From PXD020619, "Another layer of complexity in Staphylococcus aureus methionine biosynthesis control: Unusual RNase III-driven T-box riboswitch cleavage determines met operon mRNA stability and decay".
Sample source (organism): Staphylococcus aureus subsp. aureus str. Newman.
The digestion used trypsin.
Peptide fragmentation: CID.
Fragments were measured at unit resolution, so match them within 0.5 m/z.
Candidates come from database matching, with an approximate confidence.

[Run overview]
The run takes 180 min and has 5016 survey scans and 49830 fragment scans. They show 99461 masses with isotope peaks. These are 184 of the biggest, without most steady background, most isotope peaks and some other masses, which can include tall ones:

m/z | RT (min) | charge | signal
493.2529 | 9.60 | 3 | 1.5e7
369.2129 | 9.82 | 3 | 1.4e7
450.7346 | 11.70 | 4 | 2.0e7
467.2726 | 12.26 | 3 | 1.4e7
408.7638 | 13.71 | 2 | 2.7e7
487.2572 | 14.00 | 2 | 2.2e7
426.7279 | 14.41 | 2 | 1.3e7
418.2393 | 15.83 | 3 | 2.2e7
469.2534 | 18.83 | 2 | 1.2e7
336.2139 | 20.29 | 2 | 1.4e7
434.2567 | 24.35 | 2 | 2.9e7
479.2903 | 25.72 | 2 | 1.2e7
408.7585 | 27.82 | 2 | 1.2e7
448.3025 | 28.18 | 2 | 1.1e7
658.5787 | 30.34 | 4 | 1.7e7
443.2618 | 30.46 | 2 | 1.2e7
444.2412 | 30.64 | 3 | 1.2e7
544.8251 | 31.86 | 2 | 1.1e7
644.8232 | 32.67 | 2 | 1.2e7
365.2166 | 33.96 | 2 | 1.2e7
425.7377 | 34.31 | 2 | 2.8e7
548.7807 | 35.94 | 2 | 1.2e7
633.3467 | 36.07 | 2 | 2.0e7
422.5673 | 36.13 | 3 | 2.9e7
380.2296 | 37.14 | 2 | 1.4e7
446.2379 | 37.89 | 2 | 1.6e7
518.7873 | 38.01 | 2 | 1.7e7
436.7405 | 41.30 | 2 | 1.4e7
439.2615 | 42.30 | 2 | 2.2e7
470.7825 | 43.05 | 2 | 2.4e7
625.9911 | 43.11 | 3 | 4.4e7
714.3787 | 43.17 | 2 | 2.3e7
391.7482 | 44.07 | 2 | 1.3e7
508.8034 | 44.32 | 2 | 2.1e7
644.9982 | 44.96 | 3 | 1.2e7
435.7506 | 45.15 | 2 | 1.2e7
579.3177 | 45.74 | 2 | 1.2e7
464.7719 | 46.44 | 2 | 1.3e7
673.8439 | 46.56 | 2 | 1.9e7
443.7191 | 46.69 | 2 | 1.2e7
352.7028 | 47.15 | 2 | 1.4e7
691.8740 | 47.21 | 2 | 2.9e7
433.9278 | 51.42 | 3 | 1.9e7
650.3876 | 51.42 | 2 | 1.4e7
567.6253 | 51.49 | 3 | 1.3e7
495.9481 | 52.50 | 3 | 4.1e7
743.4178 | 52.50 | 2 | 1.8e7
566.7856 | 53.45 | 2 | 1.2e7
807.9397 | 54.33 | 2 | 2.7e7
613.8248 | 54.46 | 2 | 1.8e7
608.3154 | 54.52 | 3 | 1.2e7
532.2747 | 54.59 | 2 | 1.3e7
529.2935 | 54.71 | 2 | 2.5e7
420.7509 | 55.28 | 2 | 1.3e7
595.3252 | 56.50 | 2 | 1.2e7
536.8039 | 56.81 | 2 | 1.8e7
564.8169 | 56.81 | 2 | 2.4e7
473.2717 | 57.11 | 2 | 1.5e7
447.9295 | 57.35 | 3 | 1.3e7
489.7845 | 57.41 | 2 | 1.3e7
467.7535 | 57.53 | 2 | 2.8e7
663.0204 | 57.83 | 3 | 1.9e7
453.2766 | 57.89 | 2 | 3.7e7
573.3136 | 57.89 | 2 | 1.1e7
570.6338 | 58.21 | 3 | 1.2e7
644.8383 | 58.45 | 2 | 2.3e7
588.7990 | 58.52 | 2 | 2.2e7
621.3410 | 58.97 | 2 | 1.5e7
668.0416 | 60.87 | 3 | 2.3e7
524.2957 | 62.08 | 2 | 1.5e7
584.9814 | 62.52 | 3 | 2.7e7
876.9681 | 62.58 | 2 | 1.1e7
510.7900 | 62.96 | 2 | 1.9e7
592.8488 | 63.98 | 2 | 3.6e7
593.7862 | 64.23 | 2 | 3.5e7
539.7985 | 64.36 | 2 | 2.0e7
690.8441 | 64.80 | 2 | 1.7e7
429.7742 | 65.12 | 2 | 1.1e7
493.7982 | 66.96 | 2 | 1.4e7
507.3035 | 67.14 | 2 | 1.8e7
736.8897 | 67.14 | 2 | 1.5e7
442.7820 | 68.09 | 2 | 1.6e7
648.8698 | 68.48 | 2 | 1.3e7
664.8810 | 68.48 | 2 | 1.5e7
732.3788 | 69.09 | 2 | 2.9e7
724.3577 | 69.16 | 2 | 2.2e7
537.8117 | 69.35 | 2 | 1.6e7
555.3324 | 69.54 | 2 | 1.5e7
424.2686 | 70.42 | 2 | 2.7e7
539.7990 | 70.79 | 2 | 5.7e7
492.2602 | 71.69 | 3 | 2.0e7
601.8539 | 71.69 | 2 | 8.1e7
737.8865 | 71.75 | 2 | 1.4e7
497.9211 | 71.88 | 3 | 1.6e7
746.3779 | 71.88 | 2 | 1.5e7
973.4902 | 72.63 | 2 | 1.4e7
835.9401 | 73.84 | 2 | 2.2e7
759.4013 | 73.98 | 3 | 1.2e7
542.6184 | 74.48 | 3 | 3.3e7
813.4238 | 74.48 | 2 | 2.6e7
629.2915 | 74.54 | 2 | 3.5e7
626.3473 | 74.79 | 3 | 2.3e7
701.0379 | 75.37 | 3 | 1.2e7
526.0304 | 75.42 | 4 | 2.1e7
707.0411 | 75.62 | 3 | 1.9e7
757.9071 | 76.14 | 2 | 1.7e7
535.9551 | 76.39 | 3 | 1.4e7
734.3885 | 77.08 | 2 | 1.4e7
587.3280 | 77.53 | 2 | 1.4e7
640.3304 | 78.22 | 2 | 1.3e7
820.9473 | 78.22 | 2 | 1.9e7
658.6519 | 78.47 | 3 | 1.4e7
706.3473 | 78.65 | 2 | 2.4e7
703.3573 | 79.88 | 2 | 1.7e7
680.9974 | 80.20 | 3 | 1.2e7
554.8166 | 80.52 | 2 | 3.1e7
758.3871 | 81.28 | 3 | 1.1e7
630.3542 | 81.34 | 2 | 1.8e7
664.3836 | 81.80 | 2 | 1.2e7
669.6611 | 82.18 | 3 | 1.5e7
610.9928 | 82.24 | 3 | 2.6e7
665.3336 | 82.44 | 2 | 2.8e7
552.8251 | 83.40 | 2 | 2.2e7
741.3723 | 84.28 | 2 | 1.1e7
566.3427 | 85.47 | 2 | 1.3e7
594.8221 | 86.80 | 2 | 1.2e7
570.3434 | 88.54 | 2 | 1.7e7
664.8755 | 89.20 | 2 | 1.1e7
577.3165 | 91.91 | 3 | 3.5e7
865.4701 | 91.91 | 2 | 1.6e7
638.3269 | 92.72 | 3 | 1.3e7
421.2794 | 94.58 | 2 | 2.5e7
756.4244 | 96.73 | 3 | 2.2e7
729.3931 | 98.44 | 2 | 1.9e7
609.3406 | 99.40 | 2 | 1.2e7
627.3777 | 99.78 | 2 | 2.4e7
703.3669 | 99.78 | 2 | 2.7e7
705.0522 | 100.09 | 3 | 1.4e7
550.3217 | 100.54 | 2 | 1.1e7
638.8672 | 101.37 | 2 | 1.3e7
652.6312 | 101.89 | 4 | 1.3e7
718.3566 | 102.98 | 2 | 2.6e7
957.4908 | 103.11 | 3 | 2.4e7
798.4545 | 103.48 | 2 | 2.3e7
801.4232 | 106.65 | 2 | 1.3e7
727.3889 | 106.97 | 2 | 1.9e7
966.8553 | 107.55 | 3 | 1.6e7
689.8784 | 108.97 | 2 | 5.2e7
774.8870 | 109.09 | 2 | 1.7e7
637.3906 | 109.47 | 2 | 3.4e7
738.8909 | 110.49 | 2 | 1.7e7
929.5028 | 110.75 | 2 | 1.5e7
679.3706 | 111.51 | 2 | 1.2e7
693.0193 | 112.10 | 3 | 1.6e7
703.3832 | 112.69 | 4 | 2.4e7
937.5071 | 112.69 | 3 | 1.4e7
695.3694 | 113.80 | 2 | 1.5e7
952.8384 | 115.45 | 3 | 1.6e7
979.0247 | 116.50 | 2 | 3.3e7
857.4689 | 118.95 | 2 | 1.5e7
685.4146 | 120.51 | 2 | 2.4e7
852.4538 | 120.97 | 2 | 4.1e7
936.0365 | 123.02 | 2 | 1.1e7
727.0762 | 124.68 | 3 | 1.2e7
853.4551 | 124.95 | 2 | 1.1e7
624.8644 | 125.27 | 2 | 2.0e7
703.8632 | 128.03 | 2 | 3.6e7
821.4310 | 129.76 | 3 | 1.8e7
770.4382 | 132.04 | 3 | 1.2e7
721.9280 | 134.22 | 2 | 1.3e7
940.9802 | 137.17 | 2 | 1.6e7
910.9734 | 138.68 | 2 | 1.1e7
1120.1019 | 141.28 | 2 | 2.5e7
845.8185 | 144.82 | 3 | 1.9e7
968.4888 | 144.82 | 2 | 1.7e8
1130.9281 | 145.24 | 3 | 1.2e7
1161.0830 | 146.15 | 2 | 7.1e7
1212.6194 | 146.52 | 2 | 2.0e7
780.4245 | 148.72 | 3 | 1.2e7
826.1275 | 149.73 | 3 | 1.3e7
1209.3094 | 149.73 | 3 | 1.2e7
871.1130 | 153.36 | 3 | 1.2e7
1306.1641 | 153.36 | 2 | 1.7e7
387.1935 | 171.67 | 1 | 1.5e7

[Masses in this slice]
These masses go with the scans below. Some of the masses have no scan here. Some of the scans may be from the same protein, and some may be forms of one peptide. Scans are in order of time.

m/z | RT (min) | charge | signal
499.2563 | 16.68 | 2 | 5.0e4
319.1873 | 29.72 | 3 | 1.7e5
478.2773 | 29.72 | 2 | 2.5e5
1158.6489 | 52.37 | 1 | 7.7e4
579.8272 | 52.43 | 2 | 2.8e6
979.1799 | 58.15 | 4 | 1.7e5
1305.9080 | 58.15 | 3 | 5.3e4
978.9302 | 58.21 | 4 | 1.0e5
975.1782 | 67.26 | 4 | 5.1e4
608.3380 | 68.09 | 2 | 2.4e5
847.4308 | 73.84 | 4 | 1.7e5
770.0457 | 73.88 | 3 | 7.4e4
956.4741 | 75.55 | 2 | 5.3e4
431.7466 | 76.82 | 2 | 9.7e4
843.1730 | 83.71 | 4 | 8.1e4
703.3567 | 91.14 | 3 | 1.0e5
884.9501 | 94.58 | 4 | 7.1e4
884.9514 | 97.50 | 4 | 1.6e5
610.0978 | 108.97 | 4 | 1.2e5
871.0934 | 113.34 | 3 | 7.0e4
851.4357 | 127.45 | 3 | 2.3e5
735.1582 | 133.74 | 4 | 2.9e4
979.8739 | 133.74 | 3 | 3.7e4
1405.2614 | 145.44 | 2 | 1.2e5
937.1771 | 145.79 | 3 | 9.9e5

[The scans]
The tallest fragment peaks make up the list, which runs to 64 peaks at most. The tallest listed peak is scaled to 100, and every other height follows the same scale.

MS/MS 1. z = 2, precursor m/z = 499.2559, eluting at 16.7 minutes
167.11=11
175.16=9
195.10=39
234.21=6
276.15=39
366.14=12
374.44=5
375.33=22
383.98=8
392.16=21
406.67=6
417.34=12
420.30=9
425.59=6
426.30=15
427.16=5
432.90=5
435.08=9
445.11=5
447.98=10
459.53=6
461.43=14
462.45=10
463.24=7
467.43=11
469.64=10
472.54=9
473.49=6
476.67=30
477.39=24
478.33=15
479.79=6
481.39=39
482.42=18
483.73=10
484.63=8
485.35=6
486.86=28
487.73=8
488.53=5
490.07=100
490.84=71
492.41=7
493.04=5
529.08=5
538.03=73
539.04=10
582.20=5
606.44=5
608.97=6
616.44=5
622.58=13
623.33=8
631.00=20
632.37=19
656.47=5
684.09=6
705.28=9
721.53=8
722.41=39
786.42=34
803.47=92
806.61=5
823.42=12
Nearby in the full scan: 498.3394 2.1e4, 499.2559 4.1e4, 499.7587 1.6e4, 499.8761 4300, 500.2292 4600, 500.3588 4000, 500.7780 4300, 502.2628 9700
Ions assigned:
mz,ion
375.33,y3
722.41,y6
623.33,b5
823.42,a7
276.15,y2 or b2
490.07,p-H2O^2+
Candidate: M[Oxidation]KEAFVEK (fairly confident)

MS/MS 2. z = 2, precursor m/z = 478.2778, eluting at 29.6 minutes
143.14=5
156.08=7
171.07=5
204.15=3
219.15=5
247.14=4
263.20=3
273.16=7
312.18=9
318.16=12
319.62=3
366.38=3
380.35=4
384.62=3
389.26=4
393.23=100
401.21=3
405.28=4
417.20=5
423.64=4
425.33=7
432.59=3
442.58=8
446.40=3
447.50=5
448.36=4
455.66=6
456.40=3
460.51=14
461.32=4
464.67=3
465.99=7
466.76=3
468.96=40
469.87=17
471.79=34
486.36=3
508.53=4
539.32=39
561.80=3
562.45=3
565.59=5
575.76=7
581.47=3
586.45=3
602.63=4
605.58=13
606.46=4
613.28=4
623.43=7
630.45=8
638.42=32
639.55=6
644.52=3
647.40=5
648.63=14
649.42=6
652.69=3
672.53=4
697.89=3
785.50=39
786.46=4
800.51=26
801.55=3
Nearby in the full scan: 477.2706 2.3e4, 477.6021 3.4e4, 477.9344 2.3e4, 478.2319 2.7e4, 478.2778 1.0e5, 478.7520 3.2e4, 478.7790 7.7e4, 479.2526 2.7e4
Ions assigned:
mz,ion
156.08,y1
312.18,y2
425.33,y3
539.32,y4
638.42,y5
785.50,y6
393.23,y6^2+
171.07,b2
318.16,b3
417.20,b4
644.52,b6
800.51,b7
143.14,a2
389.26,a4
468.96,p-H2O^2+
639.55,y5 isotope
786.46,y6 isotope
801.55,b7 isotope
Candidate: AVFVNIRH (confident)

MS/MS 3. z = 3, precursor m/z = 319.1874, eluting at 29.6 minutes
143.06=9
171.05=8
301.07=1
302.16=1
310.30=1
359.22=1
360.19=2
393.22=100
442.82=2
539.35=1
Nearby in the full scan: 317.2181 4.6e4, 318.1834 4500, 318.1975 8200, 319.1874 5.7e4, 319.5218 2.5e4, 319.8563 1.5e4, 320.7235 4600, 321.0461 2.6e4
The same neutral mass as scan 2, in a different charge state and at about the same time. Recurring here: scan 2's b2, y4 and y6^2+.
Ions assigned:
mz,ion
539.35,y4
393.22,y6^2+
442.82,y7^2+
171.05,b2
143.06,a2
Candidate: AVFVNIRH (fairly confident)

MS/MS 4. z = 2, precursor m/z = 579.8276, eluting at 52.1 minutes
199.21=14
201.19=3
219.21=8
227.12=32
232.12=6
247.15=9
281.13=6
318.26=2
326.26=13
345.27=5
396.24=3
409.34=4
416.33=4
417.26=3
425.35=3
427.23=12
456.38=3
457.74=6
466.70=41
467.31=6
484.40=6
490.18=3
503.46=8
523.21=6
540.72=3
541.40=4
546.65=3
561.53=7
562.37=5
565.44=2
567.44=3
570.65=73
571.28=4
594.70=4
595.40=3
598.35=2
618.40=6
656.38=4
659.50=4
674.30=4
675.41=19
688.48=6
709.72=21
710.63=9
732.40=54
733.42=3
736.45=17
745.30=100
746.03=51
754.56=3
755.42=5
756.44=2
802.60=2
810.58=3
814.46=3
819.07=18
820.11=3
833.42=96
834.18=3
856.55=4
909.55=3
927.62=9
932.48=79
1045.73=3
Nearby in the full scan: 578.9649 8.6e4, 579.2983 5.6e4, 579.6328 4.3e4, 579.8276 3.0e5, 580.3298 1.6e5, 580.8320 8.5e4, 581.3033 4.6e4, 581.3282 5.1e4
Ions assigned:
mz,ion
232.12,y2
345.27,y3
416.33,y4
618.40,y6
675.41,y7
732.40,y8
833.42,y9
932.48,y10
466.70,y10^2+
227.12,b2
326.26,b3
427.23,b4
484.40,b5
541.40,b6
656.38,b7
814.46,b9
927.62,b10
409.34,b4-H2O
909.55,b10-H2O
199.21,a2
456.38,a5
570.65,p-H2O^2+
733.42,y8 isotope
Candidate: ILVTGGDSAIGR (confident)

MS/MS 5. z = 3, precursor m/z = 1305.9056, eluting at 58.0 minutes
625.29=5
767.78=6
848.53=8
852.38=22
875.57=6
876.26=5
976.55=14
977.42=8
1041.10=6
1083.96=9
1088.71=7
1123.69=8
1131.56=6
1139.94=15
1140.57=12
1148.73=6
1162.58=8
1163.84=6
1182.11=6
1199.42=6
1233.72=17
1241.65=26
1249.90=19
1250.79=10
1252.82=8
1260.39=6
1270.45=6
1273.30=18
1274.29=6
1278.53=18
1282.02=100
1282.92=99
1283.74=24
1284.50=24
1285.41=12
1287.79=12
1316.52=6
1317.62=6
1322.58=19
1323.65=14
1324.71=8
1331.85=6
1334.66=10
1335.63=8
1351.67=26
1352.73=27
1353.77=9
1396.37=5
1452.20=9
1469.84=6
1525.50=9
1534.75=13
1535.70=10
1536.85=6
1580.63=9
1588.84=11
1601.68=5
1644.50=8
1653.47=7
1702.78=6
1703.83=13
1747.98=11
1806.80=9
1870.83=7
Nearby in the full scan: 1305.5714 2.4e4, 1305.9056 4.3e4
Ions assigned:
mz,ion
625.29,y5
875.57,y7
976.55,y8
1162.58,y10
1322.58,y11
1534.75,y13
1702.78,y15
1083.96,y19^2+
1148.73,y20^2+
1233.72,y22^2+
1282.02,y23^2+
1331.85,y24^2+
1588.84,y28^2+
1123.69,b9
1351.67,b11
1747.98,b15
1469.84,b26^2+
1273.30,y23-H2O^2+
848.53,b7-H2O
1334.66,b11-NH3
1287.79,b23-H2O^2+
977.42,y8 isotope
1323.65,y11 isotope
1335.63,b11-NH3 isotope
1352.73,b11 isotope
1535.70,y13 isotope
Candidate: TTDYEKQEQEVPGLQ[Deamidated]SEM[Oxidation]TPAPDC[Carbamidomethyl]GETSYQGHQR isolated at M+2 (tentative) / TTDYEKQEQEVPGLQSEM[Oxidation]TPAPDC[Carbamidomethyl]GETSYQGHQR isolated at M+3 (doubtful) / TTDYEKQEQEVP[Oxidation]GLQSEMTPAPDC[Carbamidomethyl]GETSYQGHQR isolated at M+3 (doubtful)

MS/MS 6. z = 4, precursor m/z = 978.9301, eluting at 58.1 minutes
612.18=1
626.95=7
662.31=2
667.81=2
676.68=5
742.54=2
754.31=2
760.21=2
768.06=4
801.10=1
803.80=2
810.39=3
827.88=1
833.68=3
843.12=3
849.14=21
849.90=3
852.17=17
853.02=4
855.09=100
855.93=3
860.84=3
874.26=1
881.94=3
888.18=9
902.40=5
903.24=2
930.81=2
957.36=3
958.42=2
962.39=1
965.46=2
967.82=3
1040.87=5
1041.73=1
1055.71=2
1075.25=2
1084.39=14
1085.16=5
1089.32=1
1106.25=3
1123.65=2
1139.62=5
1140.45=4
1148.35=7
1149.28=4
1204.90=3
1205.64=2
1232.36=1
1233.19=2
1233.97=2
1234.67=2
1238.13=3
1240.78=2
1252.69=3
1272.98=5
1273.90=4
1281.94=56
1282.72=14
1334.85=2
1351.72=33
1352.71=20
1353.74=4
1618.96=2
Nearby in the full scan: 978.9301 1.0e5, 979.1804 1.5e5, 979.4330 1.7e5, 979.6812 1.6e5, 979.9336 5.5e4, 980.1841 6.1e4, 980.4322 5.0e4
Ions assigned: none made
Candidate: no reliable match

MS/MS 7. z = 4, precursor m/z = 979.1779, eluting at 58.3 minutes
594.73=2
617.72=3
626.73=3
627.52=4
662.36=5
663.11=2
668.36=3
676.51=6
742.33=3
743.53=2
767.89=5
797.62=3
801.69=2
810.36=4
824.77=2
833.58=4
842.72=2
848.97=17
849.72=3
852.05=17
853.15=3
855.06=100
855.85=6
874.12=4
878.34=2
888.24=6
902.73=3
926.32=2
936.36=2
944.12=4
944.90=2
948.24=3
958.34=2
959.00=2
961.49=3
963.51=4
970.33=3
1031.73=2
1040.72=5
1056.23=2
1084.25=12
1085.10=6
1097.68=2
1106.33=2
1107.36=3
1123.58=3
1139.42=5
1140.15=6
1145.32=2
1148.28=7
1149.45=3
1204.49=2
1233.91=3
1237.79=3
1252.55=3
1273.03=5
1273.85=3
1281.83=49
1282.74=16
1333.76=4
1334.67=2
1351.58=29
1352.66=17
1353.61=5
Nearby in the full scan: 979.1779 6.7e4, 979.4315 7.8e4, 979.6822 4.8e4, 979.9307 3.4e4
Ions assigned:
mz,ion
852.05,y15^2+
1084.25,y19^2+
1281.83,y23^2+
855.06,y23^3+
1123.58,b9
1252.55,b10
1351.58,b11
848.97,y23-H2O^3+
1352.66,b11 isotope
Candidate: TTDYEKQEQEVPGLQSEM[Oxidation]TPAPDC[Carbamidomethyl]GETSYQGHQR isolated at M+1 (leaning) / TTDYEKQEQEVPGLQ[Deamidated]SEM[Oxidation]TPAPDC[Carbamidomethyl]GETSYQGHQR (doubtful) / TTDYEKQEQEVPGLQSEM[Oxidation]TPAPDC[Carbamidomethyl]GETSYQGHQ[Deamidated]R (doubtful)

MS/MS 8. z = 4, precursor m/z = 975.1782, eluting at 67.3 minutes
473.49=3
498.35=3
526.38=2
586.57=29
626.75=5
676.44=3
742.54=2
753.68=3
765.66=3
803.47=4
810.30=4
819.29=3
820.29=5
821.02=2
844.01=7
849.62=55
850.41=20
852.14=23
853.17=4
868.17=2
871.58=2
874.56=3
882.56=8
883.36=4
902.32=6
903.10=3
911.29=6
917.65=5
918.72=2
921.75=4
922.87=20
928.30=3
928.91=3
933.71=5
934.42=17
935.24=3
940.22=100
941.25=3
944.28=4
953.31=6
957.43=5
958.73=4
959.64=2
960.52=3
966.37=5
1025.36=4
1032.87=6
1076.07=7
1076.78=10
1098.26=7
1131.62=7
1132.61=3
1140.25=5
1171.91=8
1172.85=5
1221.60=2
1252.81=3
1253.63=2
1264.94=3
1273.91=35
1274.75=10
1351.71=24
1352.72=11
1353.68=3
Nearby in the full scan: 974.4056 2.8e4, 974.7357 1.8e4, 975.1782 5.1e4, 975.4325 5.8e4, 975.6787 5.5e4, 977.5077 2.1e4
Ions assigned:
mz,ion
852.14,y15^2+
1076.07,y19^2+
1273.91,y23^2+
849.62,y23^3+
1351.71,b11
1352.72,b11 isotope
Candidate: TTDYEKQEQEVPGLQ[Deamidated]SEMTPAPDC[Carbamidomethyl]GETSYQGHQR (doubtful) / TTDYEKQEQEVPGLQSEMTPAPDC[Carbamidomethyl]GETSYQGHQR isolated at M+1 (doubtful) / TTDYEKQEQ[Deamidated]EVPGLQSEMTPAPDC[Carbamidomethyl]GETSYQGHQR (doubtful) / TTDYEKQ[Deamidated]EQEVPGLQSEMTPAPDC[Carbamidomethyl]GETSYQGHQR (doubtful)

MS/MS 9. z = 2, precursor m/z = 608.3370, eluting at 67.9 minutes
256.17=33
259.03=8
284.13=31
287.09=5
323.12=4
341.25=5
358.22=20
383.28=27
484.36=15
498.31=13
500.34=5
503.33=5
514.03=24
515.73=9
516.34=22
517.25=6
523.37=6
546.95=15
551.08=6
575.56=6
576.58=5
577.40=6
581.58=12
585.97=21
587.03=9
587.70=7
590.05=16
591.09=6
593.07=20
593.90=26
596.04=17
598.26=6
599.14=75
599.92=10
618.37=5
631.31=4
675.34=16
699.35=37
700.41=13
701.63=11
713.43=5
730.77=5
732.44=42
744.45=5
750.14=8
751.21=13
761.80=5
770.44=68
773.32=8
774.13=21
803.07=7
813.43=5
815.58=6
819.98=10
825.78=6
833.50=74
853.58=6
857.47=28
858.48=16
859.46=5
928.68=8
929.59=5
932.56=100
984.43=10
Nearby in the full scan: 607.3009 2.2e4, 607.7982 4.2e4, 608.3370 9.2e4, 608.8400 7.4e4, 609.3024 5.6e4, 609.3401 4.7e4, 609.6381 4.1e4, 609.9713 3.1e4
Against scan 4, this peptide measures about 57.02 Da heavier. Shared peaks include scan 4's y6, y7, y8, y9 and y10. Moved by the same mass: scan 4's b2 to 284.13, b3 to 383.28, b4 to 484.36, b6 to 598.26, b7 to 713.43.
Ions assigned:
mz,ion
503.33,y5
618.37,y6
675.34,y7
732.44,y8
833.50,y9
932.56,y10
284.13,b2
383.28,b3
484.36,b4
598.26,b6
713.43,b7
984.43,b10
815.58,y9-H2O
523.37,b5-H2O
853.58,b9-H2O
256.17,a2
599.14,p-H2O^2+
Candidate: [Carbamidomethyl]-ILVTGGDSAIGR (leaning)

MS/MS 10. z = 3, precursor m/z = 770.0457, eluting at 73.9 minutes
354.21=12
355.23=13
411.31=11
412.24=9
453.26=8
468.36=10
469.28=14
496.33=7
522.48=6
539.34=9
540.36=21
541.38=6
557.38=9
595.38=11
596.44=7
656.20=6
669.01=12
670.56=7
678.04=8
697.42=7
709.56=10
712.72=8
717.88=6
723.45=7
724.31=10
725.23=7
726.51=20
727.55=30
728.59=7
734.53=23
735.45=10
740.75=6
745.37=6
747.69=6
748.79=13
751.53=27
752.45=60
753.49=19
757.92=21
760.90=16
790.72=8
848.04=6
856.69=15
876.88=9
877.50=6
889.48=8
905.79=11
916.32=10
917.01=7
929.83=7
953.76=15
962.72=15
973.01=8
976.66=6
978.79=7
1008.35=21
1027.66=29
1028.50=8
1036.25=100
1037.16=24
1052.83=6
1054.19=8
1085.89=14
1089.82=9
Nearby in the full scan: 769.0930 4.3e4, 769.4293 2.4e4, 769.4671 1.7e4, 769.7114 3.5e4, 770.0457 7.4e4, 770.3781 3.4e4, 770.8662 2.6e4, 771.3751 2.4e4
Ions assigned:
mz,ion
723.45,y7
678.04,y12^2+
856.69,y15^2+
905.79,y16^2+
962.72,y17^2+
1036.25,y18^2+
1085.89,y19^2+
709.56,b6
355.23,b6^2+
1052.83,b18^2+
724.31,b12^2+ or y19^3+
Candidate: HVFLVIEDENHNHSDAVFGK isolated at M+1 (confident)

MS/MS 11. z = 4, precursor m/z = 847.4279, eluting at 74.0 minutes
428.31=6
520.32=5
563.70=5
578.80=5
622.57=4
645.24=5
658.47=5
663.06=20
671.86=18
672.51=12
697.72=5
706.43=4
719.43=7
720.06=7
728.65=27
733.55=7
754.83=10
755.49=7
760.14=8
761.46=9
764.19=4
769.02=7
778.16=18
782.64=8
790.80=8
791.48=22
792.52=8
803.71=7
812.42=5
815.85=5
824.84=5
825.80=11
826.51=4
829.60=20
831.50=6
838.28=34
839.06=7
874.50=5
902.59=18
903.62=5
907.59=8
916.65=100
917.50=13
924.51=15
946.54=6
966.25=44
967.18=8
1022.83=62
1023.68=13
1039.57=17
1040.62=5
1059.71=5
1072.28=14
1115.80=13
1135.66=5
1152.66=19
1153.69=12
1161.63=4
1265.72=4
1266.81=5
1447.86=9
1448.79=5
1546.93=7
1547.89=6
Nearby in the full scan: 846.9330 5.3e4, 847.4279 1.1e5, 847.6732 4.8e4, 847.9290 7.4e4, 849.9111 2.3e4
Ions assigned:
mz,ion
916.65,y16^2+
966.25,y17^2+
1022.83,y18^2+
1072.28,y19^2+
1115.80,y20^2+
1039.57,y27^3+
671.86,b12^2+
728.65,b13^2+
778.16,b14^2+
520.32,y4-H2O
1152.66,y10-H2O
761.46,b7-H2O
874.50,b8-H2O
663.06,b12-H2O^2+ or b18-H2O^3+
1153.69,y10-H2O isotope
Candidate: GVLHDKELTYSVIVPESHPNM[Oxidation]PSTVTEAYR isolated at M+1 (tentative) / GVLHDKELTYSVIVPESHPNMP[Oxidation]STVTEAYR isolated at M+1 (doubtful) / GVLHDKELTYSVIVPESHPN[Deamidated]M[Oxidation]PSTVTEAYR (doubtful)

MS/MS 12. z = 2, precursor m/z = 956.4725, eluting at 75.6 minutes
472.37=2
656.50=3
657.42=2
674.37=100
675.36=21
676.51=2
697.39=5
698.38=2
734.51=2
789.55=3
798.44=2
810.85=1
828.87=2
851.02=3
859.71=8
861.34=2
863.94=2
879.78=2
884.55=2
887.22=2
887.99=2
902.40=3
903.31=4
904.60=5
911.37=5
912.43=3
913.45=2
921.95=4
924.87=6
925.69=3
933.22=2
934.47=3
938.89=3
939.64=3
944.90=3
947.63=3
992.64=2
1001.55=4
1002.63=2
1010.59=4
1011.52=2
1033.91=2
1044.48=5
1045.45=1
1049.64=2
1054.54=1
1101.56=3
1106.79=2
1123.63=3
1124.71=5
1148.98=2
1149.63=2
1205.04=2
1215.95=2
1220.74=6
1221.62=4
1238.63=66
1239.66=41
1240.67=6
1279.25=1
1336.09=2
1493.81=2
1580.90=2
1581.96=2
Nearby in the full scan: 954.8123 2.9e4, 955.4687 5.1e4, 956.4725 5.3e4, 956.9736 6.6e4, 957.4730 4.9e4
Ions assigned:
mz,ion
674.37,y6
789.55,y7
902.40,y8
1001.55,y9
1493.81,y13
1580.90,y14
859.71,y15^2+
697.39,b6
911.37,b8
1010.59,b9
1123.63,b10
1238.63,b11
656.50,y6-H2O
1220.74,b11-H2O
947.63,p-H2O^2+
675.36,y6 isotope
698.38,b6 isotope
912.43,b8 isotope
1002.63,y9 isotope
1011.52,b9 isotope
1221.62,b11-H2O isotope
1239.66,b11 isotope
1581.96,y14 isotope
Candidate: HGHSYDTIVIDPPSFAR (confident)

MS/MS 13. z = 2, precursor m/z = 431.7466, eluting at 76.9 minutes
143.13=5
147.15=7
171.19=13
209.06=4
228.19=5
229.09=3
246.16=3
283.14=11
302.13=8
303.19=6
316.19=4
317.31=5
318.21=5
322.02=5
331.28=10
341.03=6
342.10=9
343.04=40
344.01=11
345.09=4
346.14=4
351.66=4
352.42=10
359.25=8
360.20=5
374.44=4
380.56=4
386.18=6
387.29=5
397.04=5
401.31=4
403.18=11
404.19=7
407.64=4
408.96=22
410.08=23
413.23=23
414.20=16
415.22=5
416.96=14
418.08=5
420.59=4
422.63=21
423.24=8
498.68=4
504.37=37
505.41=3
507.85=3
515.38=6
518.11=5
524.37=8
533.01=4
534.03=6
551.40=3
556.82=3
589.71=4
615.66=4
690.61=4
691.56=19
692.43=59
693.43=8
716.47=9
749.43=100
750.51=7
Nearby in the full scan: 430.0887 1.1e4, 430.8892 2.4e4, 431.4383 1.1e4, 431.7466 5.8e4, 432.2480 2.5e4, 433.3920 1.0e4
Ions assigned:
mz,ion
147.15,y1
504.37,y4
692.43,y6
749.43,y7
171.19,b2
228.19,b3
359.25,b4
716.47,b7
143.13,a2
331.28,a4
422.63,p-H2O^2+
505.41,y4 isotope
693.43,y6 isotope
750.51,y7 isotope
Candidate: IGGMPFLK (confident)

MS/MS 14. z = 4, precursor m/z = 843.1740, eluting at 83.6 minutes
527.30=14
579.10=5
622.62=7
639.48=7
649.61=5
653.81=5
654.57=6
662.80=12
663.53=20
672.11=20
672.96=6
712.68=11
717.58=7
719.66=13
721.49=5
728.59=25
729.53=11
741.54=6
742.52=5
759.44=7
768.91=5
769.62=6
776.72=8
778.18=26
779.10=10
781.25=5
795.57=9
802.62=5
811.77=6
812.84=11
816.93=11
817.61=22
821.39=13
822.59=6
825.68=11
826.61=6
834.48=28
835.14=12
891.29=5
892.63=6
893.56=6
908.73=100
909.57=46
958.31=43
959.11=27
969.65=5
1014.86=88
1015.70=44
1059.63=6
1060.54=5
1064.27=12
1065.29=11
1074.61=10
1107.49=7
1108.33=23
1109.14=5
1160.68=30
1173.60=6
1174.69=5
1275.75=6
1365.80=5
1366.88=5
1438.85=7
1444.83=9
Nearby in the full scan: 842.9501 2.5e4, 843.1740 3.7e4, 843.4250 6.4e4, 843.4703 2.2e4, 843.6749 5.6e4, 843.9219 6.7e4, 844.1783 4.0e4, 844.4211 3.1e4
Ions assigned:
mz,ion
639.48,y5
1365.80,y12
795.57,y14^2+
908.73,y16^2+
958.31,y17^2+
1014.86,y18^2+
1064.27,y19^2+
1107.49,y20^2+
892.63,b8
672.11,b12^2+
728.59,b13^2+
778.18,b14^2+
821.39,y7-H2O
1438.85,b13-NH3
817.61,b15-H2O^2+
822.59,y7-H2O isotope
1366.88,y12 isotope
Candidate: GVLHDKELTYSVIVPESHPNMPSTVTEAYR (fairly confident)

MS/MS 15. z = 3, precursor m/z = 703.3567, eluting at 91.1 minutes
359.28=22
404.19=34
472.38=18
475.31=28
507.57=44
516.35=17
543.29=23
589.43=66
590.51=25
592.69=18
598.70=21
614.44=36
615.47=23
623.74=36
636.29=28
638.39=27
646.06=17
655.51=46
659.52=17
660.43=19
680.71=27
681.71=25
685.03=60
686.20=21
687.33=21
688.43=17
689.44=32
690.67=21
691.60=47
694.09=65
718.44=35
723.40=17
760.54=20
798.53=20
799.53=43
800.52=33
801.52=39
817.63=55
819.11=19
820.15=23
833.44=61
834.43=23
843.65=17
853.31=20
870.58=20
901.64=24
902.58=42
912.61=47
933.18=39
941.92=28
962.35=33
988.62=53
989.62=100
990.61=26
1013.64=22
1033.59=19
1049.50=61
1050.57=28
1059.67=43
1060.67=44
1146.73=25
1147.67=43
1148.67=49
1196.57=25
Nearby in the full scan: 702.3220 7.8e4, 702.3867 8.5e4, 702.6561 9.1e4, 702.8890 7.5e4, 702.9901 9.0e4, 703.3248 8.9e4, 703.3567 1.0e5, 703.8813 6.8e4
Ions assigned: none made
Candidate: no peptide assigned

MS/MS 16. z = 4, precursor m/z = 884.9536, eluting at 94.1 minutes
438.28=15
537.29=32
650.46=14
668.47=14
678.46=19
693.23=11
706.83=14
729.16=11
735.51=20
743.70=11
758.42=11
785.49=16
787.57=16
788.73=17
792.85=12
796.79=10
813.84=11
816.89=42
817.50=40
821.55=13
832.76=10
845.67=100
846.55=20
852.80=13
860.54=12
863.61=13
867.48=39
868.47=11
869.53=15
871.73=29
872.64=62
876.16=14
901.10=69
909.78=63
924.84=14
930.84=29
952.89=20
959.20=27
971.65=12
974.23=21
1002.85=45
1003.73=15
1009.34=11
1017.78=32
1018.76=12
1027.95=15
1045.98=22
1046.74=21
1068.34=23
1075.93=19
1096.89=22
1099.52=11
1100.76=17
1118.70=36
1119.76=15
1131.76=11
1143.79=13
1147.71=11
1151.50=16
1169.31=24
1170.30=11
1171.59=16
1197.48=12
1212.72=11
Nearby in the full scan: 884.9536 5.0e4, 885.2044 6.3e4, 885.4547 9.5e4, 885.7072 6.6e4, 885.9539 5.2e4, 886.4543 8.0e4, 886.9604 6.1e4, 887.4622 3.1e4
Ions assigned:
mz,ion
1171.59,y10
678.46,y12^2+
735.51,y13^2+
816.89,y14^2+
845.67,y15^2+
909.78,y16^2+
959.20,y17^2+
1002.85,y18^2+
1045.98,y19^2+
1118.70,y31^3+
872.64,b8
1143.79,b11
860.54,b17^2+
Candidate: ALEYLKPGASITTTSSVQGYNPSPILH[Carbamidomethyl]DYAASK (doubtful) / ALEYLKPGASITTTSSVQGYNPSPILHD[Carbamidomethyl]YAASK (doubtful)

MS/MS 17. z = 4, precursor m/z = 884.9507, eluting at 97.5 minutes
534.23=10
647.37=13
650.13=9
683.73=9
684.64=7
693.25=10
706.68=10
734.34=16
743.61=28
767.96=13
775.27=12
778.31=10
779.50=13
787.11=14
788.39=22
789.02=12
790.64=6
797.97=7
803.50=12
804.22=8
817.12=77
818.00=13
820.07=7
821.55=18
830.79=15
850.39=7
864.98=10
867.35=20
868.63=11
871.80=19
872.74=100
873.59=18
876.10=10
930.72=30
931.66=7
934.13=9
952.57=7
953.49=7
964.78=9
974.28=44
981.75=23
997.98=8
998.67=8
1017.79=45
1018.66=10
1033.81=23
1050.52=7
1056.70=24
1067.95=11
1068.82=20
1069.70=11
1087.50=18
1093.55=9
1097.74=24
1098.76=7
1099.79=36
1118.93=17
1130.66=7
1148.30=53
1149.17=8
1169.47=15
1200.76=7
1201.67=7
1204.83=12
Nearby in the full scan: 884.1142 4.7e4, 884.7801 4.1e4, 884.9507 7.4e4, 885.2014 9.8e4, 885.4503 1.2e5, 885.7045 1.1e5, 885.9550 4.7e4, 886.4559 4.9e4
Ions assigned:
mz,ion
1201.67,y11
817.12,y15^2+
930.72,y17^2+
974.28,y18^2+
1118.93,y21^2+
1169.47,y22^2+
647.37,b5
872.74,b7
1200.76,b11
981.75,b19^2+
1097.74,y10-NH3
830.79,b16-H2O^2+
650.13,y12^2+ or y18^3+
1017.79,y9 or y19^2+
873.59,b7 isotope
1098.76,y10-NH3 isotope
Candidate: [Carbamidomethyl]-ALEYLKPGASITTTSSVQGYNPSPILHDYAASK (leaning)

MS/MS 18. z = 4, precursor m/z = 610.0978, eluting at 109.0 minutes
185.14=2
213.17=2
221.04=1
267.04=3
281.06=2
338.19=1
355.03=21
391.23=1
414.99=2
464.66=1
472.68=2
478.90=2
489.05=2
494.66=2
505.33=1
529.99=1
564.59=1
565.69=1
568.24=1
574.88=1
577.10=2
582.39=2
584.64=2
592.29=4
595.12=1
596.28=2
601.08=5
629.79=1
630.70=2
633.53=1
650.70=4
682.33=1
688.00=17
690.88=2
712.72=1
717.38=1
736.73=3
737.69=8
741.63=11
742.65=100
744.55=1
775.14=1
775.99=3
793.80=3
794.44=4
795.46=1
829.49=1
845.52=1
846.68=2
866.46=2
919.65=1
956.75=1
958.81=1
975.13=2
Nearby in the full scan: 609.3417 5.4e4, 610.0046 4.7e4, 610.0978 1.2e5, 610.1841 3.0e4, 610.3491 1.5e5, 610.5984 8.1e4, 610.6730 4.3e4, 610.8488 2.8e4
Ions assigned:
mz,ion
355.03,y6^2+
577.10,y10^2+
741.63,y13^2+
650.70,y17^3+
688.00,y18^3+
742.65,y19^3+
213.17,b2
Candidate: LVYIKEPITDLSLENIQAHLK (confident)

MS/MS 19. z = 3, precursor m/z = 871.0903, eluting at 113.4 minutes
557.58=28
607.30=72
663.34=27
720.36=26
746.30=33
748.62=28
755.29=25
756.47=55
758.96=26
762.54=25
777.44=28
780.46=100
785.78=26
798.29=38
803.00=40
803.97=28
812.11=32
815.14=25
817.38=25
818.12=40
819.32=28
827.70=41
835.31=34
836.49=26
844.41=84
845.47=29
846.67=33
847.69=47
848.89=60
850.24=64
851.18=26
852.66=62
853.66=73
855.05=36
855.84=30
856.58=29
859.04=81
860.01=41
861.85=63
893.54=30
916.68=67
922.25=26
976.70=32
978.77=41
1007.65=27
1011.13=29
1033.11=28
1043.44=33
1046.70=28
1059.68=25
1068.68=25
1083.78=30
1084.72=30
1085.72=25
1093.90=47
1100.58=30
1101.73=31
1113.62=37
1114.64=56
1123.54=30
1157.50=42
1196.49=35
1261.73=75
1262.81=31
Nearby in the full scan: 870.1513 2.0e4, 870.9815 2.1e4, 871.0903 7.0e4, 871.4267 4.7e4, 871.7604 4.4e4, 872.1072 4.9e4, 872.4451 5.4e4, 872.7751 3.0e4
Ions assigned:
mz,ion
780.46,y7
893.54,y8
1007.65,y9
798.29,y13^2+
976.70,y16^2+
1033.11,y17^2+
1068.68,y18^2+
803.00,b13^2+
916.68,b15^2+
1059.68,y18-H2O^2+
720.36,b12-H2O^2+
Candidate: LFNTALAERDYYFNIDGTNAFR (fairly confident)

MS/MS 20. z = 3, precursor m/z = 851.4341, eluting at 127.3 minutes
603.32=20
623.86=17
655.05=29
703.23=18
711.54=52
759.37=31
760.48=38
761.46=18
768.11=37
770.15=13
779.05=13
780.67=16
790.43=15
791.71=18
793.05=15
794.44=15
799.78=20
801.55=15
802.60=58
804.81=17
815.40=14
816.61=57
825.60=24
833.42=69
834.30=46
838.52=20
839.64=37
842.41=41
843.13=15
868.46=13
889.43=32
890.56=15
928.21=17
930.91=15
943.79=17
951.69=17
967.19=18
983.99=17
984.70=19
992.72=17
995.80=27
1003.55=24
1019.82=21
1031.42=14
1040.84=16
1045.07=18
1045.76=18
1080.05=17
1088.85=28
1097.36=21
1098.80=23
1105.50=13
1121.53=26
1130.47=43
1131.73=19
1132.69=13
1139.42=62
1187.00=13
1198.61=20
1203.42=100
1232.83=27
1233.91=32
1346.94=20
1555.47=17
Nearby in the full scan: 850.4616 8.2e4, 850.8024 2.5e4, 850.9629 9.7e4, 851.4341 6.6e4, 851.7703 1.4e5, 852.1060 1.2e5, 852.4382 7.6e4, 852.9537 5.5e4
Ions assigned:
mz,ion
1131.73,y9
1031.42,b9
655.05,b11^2+
711.54,b12^2+
768.11,b13^2+
930.91,b15^2+
995.80,b16^2+
1045.07,b17^2+
1088.85,b18^2+
1139.42,b19^2+
1203.42,b20^2+
802.60,b20^3+
1132.69,y9 isotope
Candidate: NIVDKYNLANYIIYYEVSTKE (doubtful)

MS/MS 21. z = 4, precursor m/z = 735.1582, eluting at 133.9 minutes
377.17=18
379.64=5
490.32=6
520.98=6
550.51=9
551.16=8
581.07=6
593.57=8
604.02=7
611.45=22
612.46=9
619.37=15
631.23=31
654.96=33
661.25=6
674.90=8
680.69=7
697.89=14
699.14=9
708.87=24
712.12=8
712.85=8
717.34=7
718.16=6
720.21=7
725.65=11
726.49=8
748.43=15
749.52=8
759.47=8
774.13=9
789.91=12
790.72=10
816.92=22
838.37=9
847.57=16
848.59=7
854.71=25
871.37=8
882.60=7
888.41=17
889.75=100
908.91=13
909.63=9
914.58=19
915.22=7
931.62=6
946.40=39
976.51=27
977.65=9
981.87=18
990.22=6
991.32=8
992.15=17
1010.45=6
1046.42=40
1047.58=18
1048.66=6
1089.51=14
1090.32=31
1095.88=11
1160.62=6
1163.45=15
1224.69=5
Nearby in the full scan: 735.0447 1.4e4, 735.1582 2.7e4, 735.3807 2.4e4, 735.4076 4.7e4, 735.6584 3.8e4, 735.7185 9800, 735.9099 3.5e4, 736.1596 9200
Ions assigned:
mz,ion
377.17,y3
490.32,y4
619.37,y5
748.43,y6
847.57,y7
976.51,y8
1047.58,y9
1160.62,y10
581.07,y10^2+
674.90,b12^2+
725.65,b13^2+
789.91,b14^2+
889.75,b16^2+
946.40,b17^2+
631.23,b17^3+
981.87,b18^2+
654.96,b18^3+
1046.42,b19^2+
697.89,b19^3+
1095.88,b20^2+
774.13,b21^3+
1224.69,b22^2+
854.71,b23^3+
888.41,b24^3+
749.52,y6 isotope
848.59,y7 isotope
977.65,y8 isotope
1048.66,y9 isotope
Candidate: KGLNIELKPLELTEAQLAEVEELTEK (confident)

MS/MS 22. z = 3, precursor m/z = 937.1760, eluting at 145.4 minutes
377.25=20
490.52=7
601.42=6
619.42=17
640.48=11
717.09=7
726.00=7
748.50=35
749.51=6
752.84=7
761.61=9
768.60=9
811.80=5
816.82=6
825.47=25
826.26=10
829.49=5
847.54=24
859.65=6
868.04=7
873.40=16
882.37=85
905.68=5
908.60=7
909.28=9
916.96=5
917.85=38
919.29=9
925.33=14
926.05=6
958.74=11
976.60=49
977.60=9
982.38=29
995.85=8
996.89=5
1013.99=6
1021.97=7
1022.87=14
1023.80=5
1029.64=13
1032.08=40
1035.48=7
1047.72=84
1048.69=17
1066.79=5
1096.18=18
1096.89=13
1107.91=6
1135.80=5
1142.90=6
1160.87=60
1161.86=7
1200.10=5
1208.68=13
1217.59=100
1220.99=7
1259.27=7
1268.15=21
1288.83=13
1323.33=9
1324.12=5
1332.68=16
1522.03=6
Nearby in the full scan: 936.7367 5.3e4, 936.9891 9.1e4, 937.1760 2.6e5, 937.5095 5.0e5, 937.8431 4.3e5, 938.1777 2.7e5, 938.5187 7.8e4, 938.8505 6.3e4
Compared with scan 21, the neutral mass is about 128.10 Da lighter. Recurring here: scan 21's y3, y4, y5, y6, y7, y8 and y9. Moved by the same mass, divided by the ion's charge: scan 21's b14^2+ to 726.00 (b13^2+ here), b16^2+ to 825.47 (b15^2+ here), b17^2+ to 882.37 (b16^2+ here), b18^2+ to 917.85 (b17^2+ here), b19^2+ to 982.38 (b18^2+ here).
Ions assigned:
mz,ion
377.25,y3
490.52,y4
619.42,y5
748.50,y6
847.54,y7
976.60,y8
1047.72,y9
1288.83,y11
640.48,b6
768.60,b7
726.00,b13^2+
1522.03,b14
761.61,b14^2+
825.47,b15^2+
882.37,b16^2+
917.85,b17^2+
982.38,b18^2+
1096.18,b20^2+
1160.87,b21^2+
1217.59,b22^2+
1268.15,b23^2+
1332.68,b24^2+
601.42,y5-H2O
829.49,y7-H2O
1029.64,y9-H2O
717.09,b13-H2O^2+
1022.87,b19-H2O^2+
1323.33,b24-H2O^2+
749.51,y6 isotope
977.60,y8 isotope
1048.69,y9 isotope
Candidate: GLNIELKPLELTEAQLAEVEELTEK (confident)

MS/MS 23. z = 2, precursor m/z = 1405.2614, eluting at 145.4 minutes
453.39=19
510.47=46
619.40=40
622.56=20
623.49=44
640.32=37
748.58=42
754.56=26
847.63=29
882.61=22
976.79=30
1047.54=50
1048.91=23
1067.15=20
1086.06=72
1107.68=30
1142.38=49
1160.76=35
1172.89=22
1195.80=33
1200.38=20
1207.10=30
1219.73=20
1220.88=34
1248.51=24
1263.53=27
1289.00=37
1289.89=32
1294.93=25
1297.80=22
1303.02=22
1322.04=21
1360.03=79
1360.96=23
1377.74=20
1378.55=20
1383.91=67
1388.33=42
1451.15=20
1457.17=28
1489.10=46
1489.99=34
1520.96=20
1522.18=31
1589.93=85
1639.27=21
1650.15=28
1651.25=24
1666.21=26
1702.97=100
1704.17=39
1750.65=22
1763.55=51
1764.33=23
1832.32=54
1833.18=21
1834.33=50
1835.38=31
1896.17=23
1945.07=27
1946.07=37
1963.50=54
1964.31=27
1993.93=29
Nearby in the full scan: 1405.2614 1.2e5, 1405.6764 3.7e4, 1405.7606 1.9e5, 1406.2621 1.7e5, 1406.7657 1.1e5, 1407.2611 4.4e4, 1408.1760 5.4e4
The same neutral mass as scan 22, in a different charge state and at about the same time. Shared peaks include that scan's b6, b14, y5, y6, y8, y9 and y11.
Ions assigned:
mz,ion
619.40,y5
748.58,y6
976.79,y8
1047.54,y9
1160.76,y10
1289.00,y11
1360.03,y12
1489.10,y13
1589.93,y14
1702.97,y15
1832.32,y16
1945.07,y17
1086.06,y19^2+
1142.38,y20^2+
1207.10,y21^2+
1263.53,y22^2+
640.32,b6
1107.68,b10
1220.88,b11
1322.04,b12
1451.15,b13
1522.18,b14
1650.15,b15
1834.33,b17
510.47,b5-NH3
622.56,b6-H2O
623.49,b6-NH3
847.63,y7 or b8-H2O
1289.89,y11 isotope
1360.96,y12 isotope
1489.99,y13 isotope
1651.25,b15 isotope
1833.18,y16 isotope
1835.38,b17 isotope
Candidate: GLNIELKPLELTEAQLAEVEELTEK (confident)

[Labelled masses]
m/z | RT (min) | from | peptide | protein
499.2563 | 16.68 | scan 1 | M[Oxidation]KEAFVEK | lipM
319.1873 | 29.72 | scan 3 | AVFVNIRH | Uncharacterized protein (A0A0H3K7Y9)
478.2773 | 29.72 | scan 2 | AVFVNIRH | Uncharacterized protein (A0A0H3K7Y9)
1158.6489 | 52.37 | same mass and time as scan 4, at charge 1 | ILVTGGDSAIGR | Oxidoreductase, short chain dehydrogenase/reductase family protein (A0A0H3KEP6)
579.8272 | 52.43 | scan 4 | ILVTGGDSAIGR | Oxidoreductase, short chain dehydrogenase/reductase family protein (A0A0H3KEP6)
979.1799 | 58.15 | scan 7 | TTDYEKQEQEVPGLQSEM[Oxidation]TPAPDC[Carbamidomethyl]GETSYQGHQR isolated at M+1 (uncertain) | Oxidoreductase, short chain dehydrogenase/reductase family protein (A0A0H3KEP6), if the peptide is right
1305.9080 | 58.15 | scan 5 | TTDYEKQEQEVPGLQ[Deamidated]SEM[Oxidation]TPAPDC[Carbamidomethyl]GETSYQGHQR isolated at M+2 (modification uncertain) | Oxidoreductase, short chain dehydrogenase/reductase family protein (A0A0H3KEP6)
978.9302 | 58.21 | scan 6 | not assigned | -
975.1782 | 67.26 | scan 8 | TTDYEKQEQEVPGLQ[Deamidated]SEMTPAPDC[Carbamidomethyl]GETSYQGHQR (only a guess) | Oxidoreductase, short chain dehydrogenase/reductase family protein (A0A0H3KEP6), if the peptide is right
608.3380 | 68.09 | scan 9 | [Carbamidomethyl]-ILVTGGDSAIGR (uncertain) | Oxidoreductase, short chain dehydrogenase/reductase family protein (A0A0H3KEP6), if the peptide is right
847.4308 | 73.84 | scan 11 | GVLHDKELTYSVIVPESHPNM[Oxidation]PSTVTEAYR isolated at M+1 (uncertain) | lipM, if the peptide is right
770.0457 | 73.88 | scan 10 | HVFLVIEDENHNHSDAVFGK isolated at M+1 | Uncharacterized protein (A0A0H3KHS8)
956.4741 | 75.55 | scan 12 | HGHSYDTIVIDPPSFAR | Uncharacterized protein (A0A0H3K7Y9)
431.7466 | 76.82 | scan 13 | IGGMPFLK | Uncharacterized protein (A0A0H3K6W8)
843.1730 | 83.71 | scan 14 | GVLHDKELTYSVIVPESHPNMPSTVTEAYR | lipM
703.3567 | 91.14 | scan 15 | not assigned | -
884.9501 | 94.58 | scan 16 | ALEYLKPGASITTTSSVQGYNPSPILH[Carbamidomethyl]DYAASK (only a guess) | Oxidoreductase, short chain dehydrogenase/reductase family protein (A0A0H3KEP6), if the peptide is right
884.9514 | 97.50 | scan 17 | [Carbamidomethyl]-ALEYLKPGASITTTSSVQGYNPSPILHDYAASK (uncertain) | Oxidoreductase, short chain dehydrogenase/reductase family protein (A0A0H3KEP6), if the peptide is right
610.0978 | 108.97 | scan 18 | LVYIKEPITDLSLENIQAHLK | Uncharacterized protein (A0A0H3K6W8)
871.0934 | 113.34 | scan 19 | LFNTALAERDYYFNIDGTNAFR | Uncharacterized protein (A0A0H3K7Y9)
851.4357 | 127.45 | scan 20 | NIVDKYNLANYIIYYEVSTKE (only a guess) | Uncharacterized protein (A0A0H3KHS8), if the peptide is right
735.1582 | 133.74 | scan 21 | KGLNIELKPLELTEAQLAEVEELTEK | lipM
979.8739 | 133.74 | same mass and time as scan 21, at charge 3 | KGLNIELKPLELTEAQLAEVEELTEK | lipM
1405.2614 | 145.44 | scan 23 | GLNIELKPLELTEAQLAEVEELTEK | lipM
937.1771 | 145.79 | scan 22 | GLNIELKPLELTEAQLAEVEELTEK | lipM

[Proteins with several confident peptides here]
- Scans 1, 14, 21, 22 and 23: 4 peptides of Octanoyltransferase LipM (lipM, A0A0H3K8B7). These scans cover residues 81-110, 207-214 and 241-266 of its 276 residues. Scan 11 may belong here too.
- Scans 2, 3, 12 and 19: 3 peptides of Uncharacterized protein (NWMN_0947, A0A0H3K7Y9). These scans cover residues 80-101, 283-299 and 383-390 of its 390 residues.
- Scans 4 and 5: 2 peptides of Oxidoreductase, short chain dehydrogenase/reductase family protein (NWMN_2229, A0A0H3KEP6). These scans cover residues 12-45 and 51-62 of its 293 residues. Scans 7, 8, 9, 16 and 17 may belong here too.
- Scans 13 and 18: 2 peptides of Uncharacterized protein (NWMN_0777, A0A0H3K6W8). These scans cover residues 53-60 and 125-145 of its 292 residues.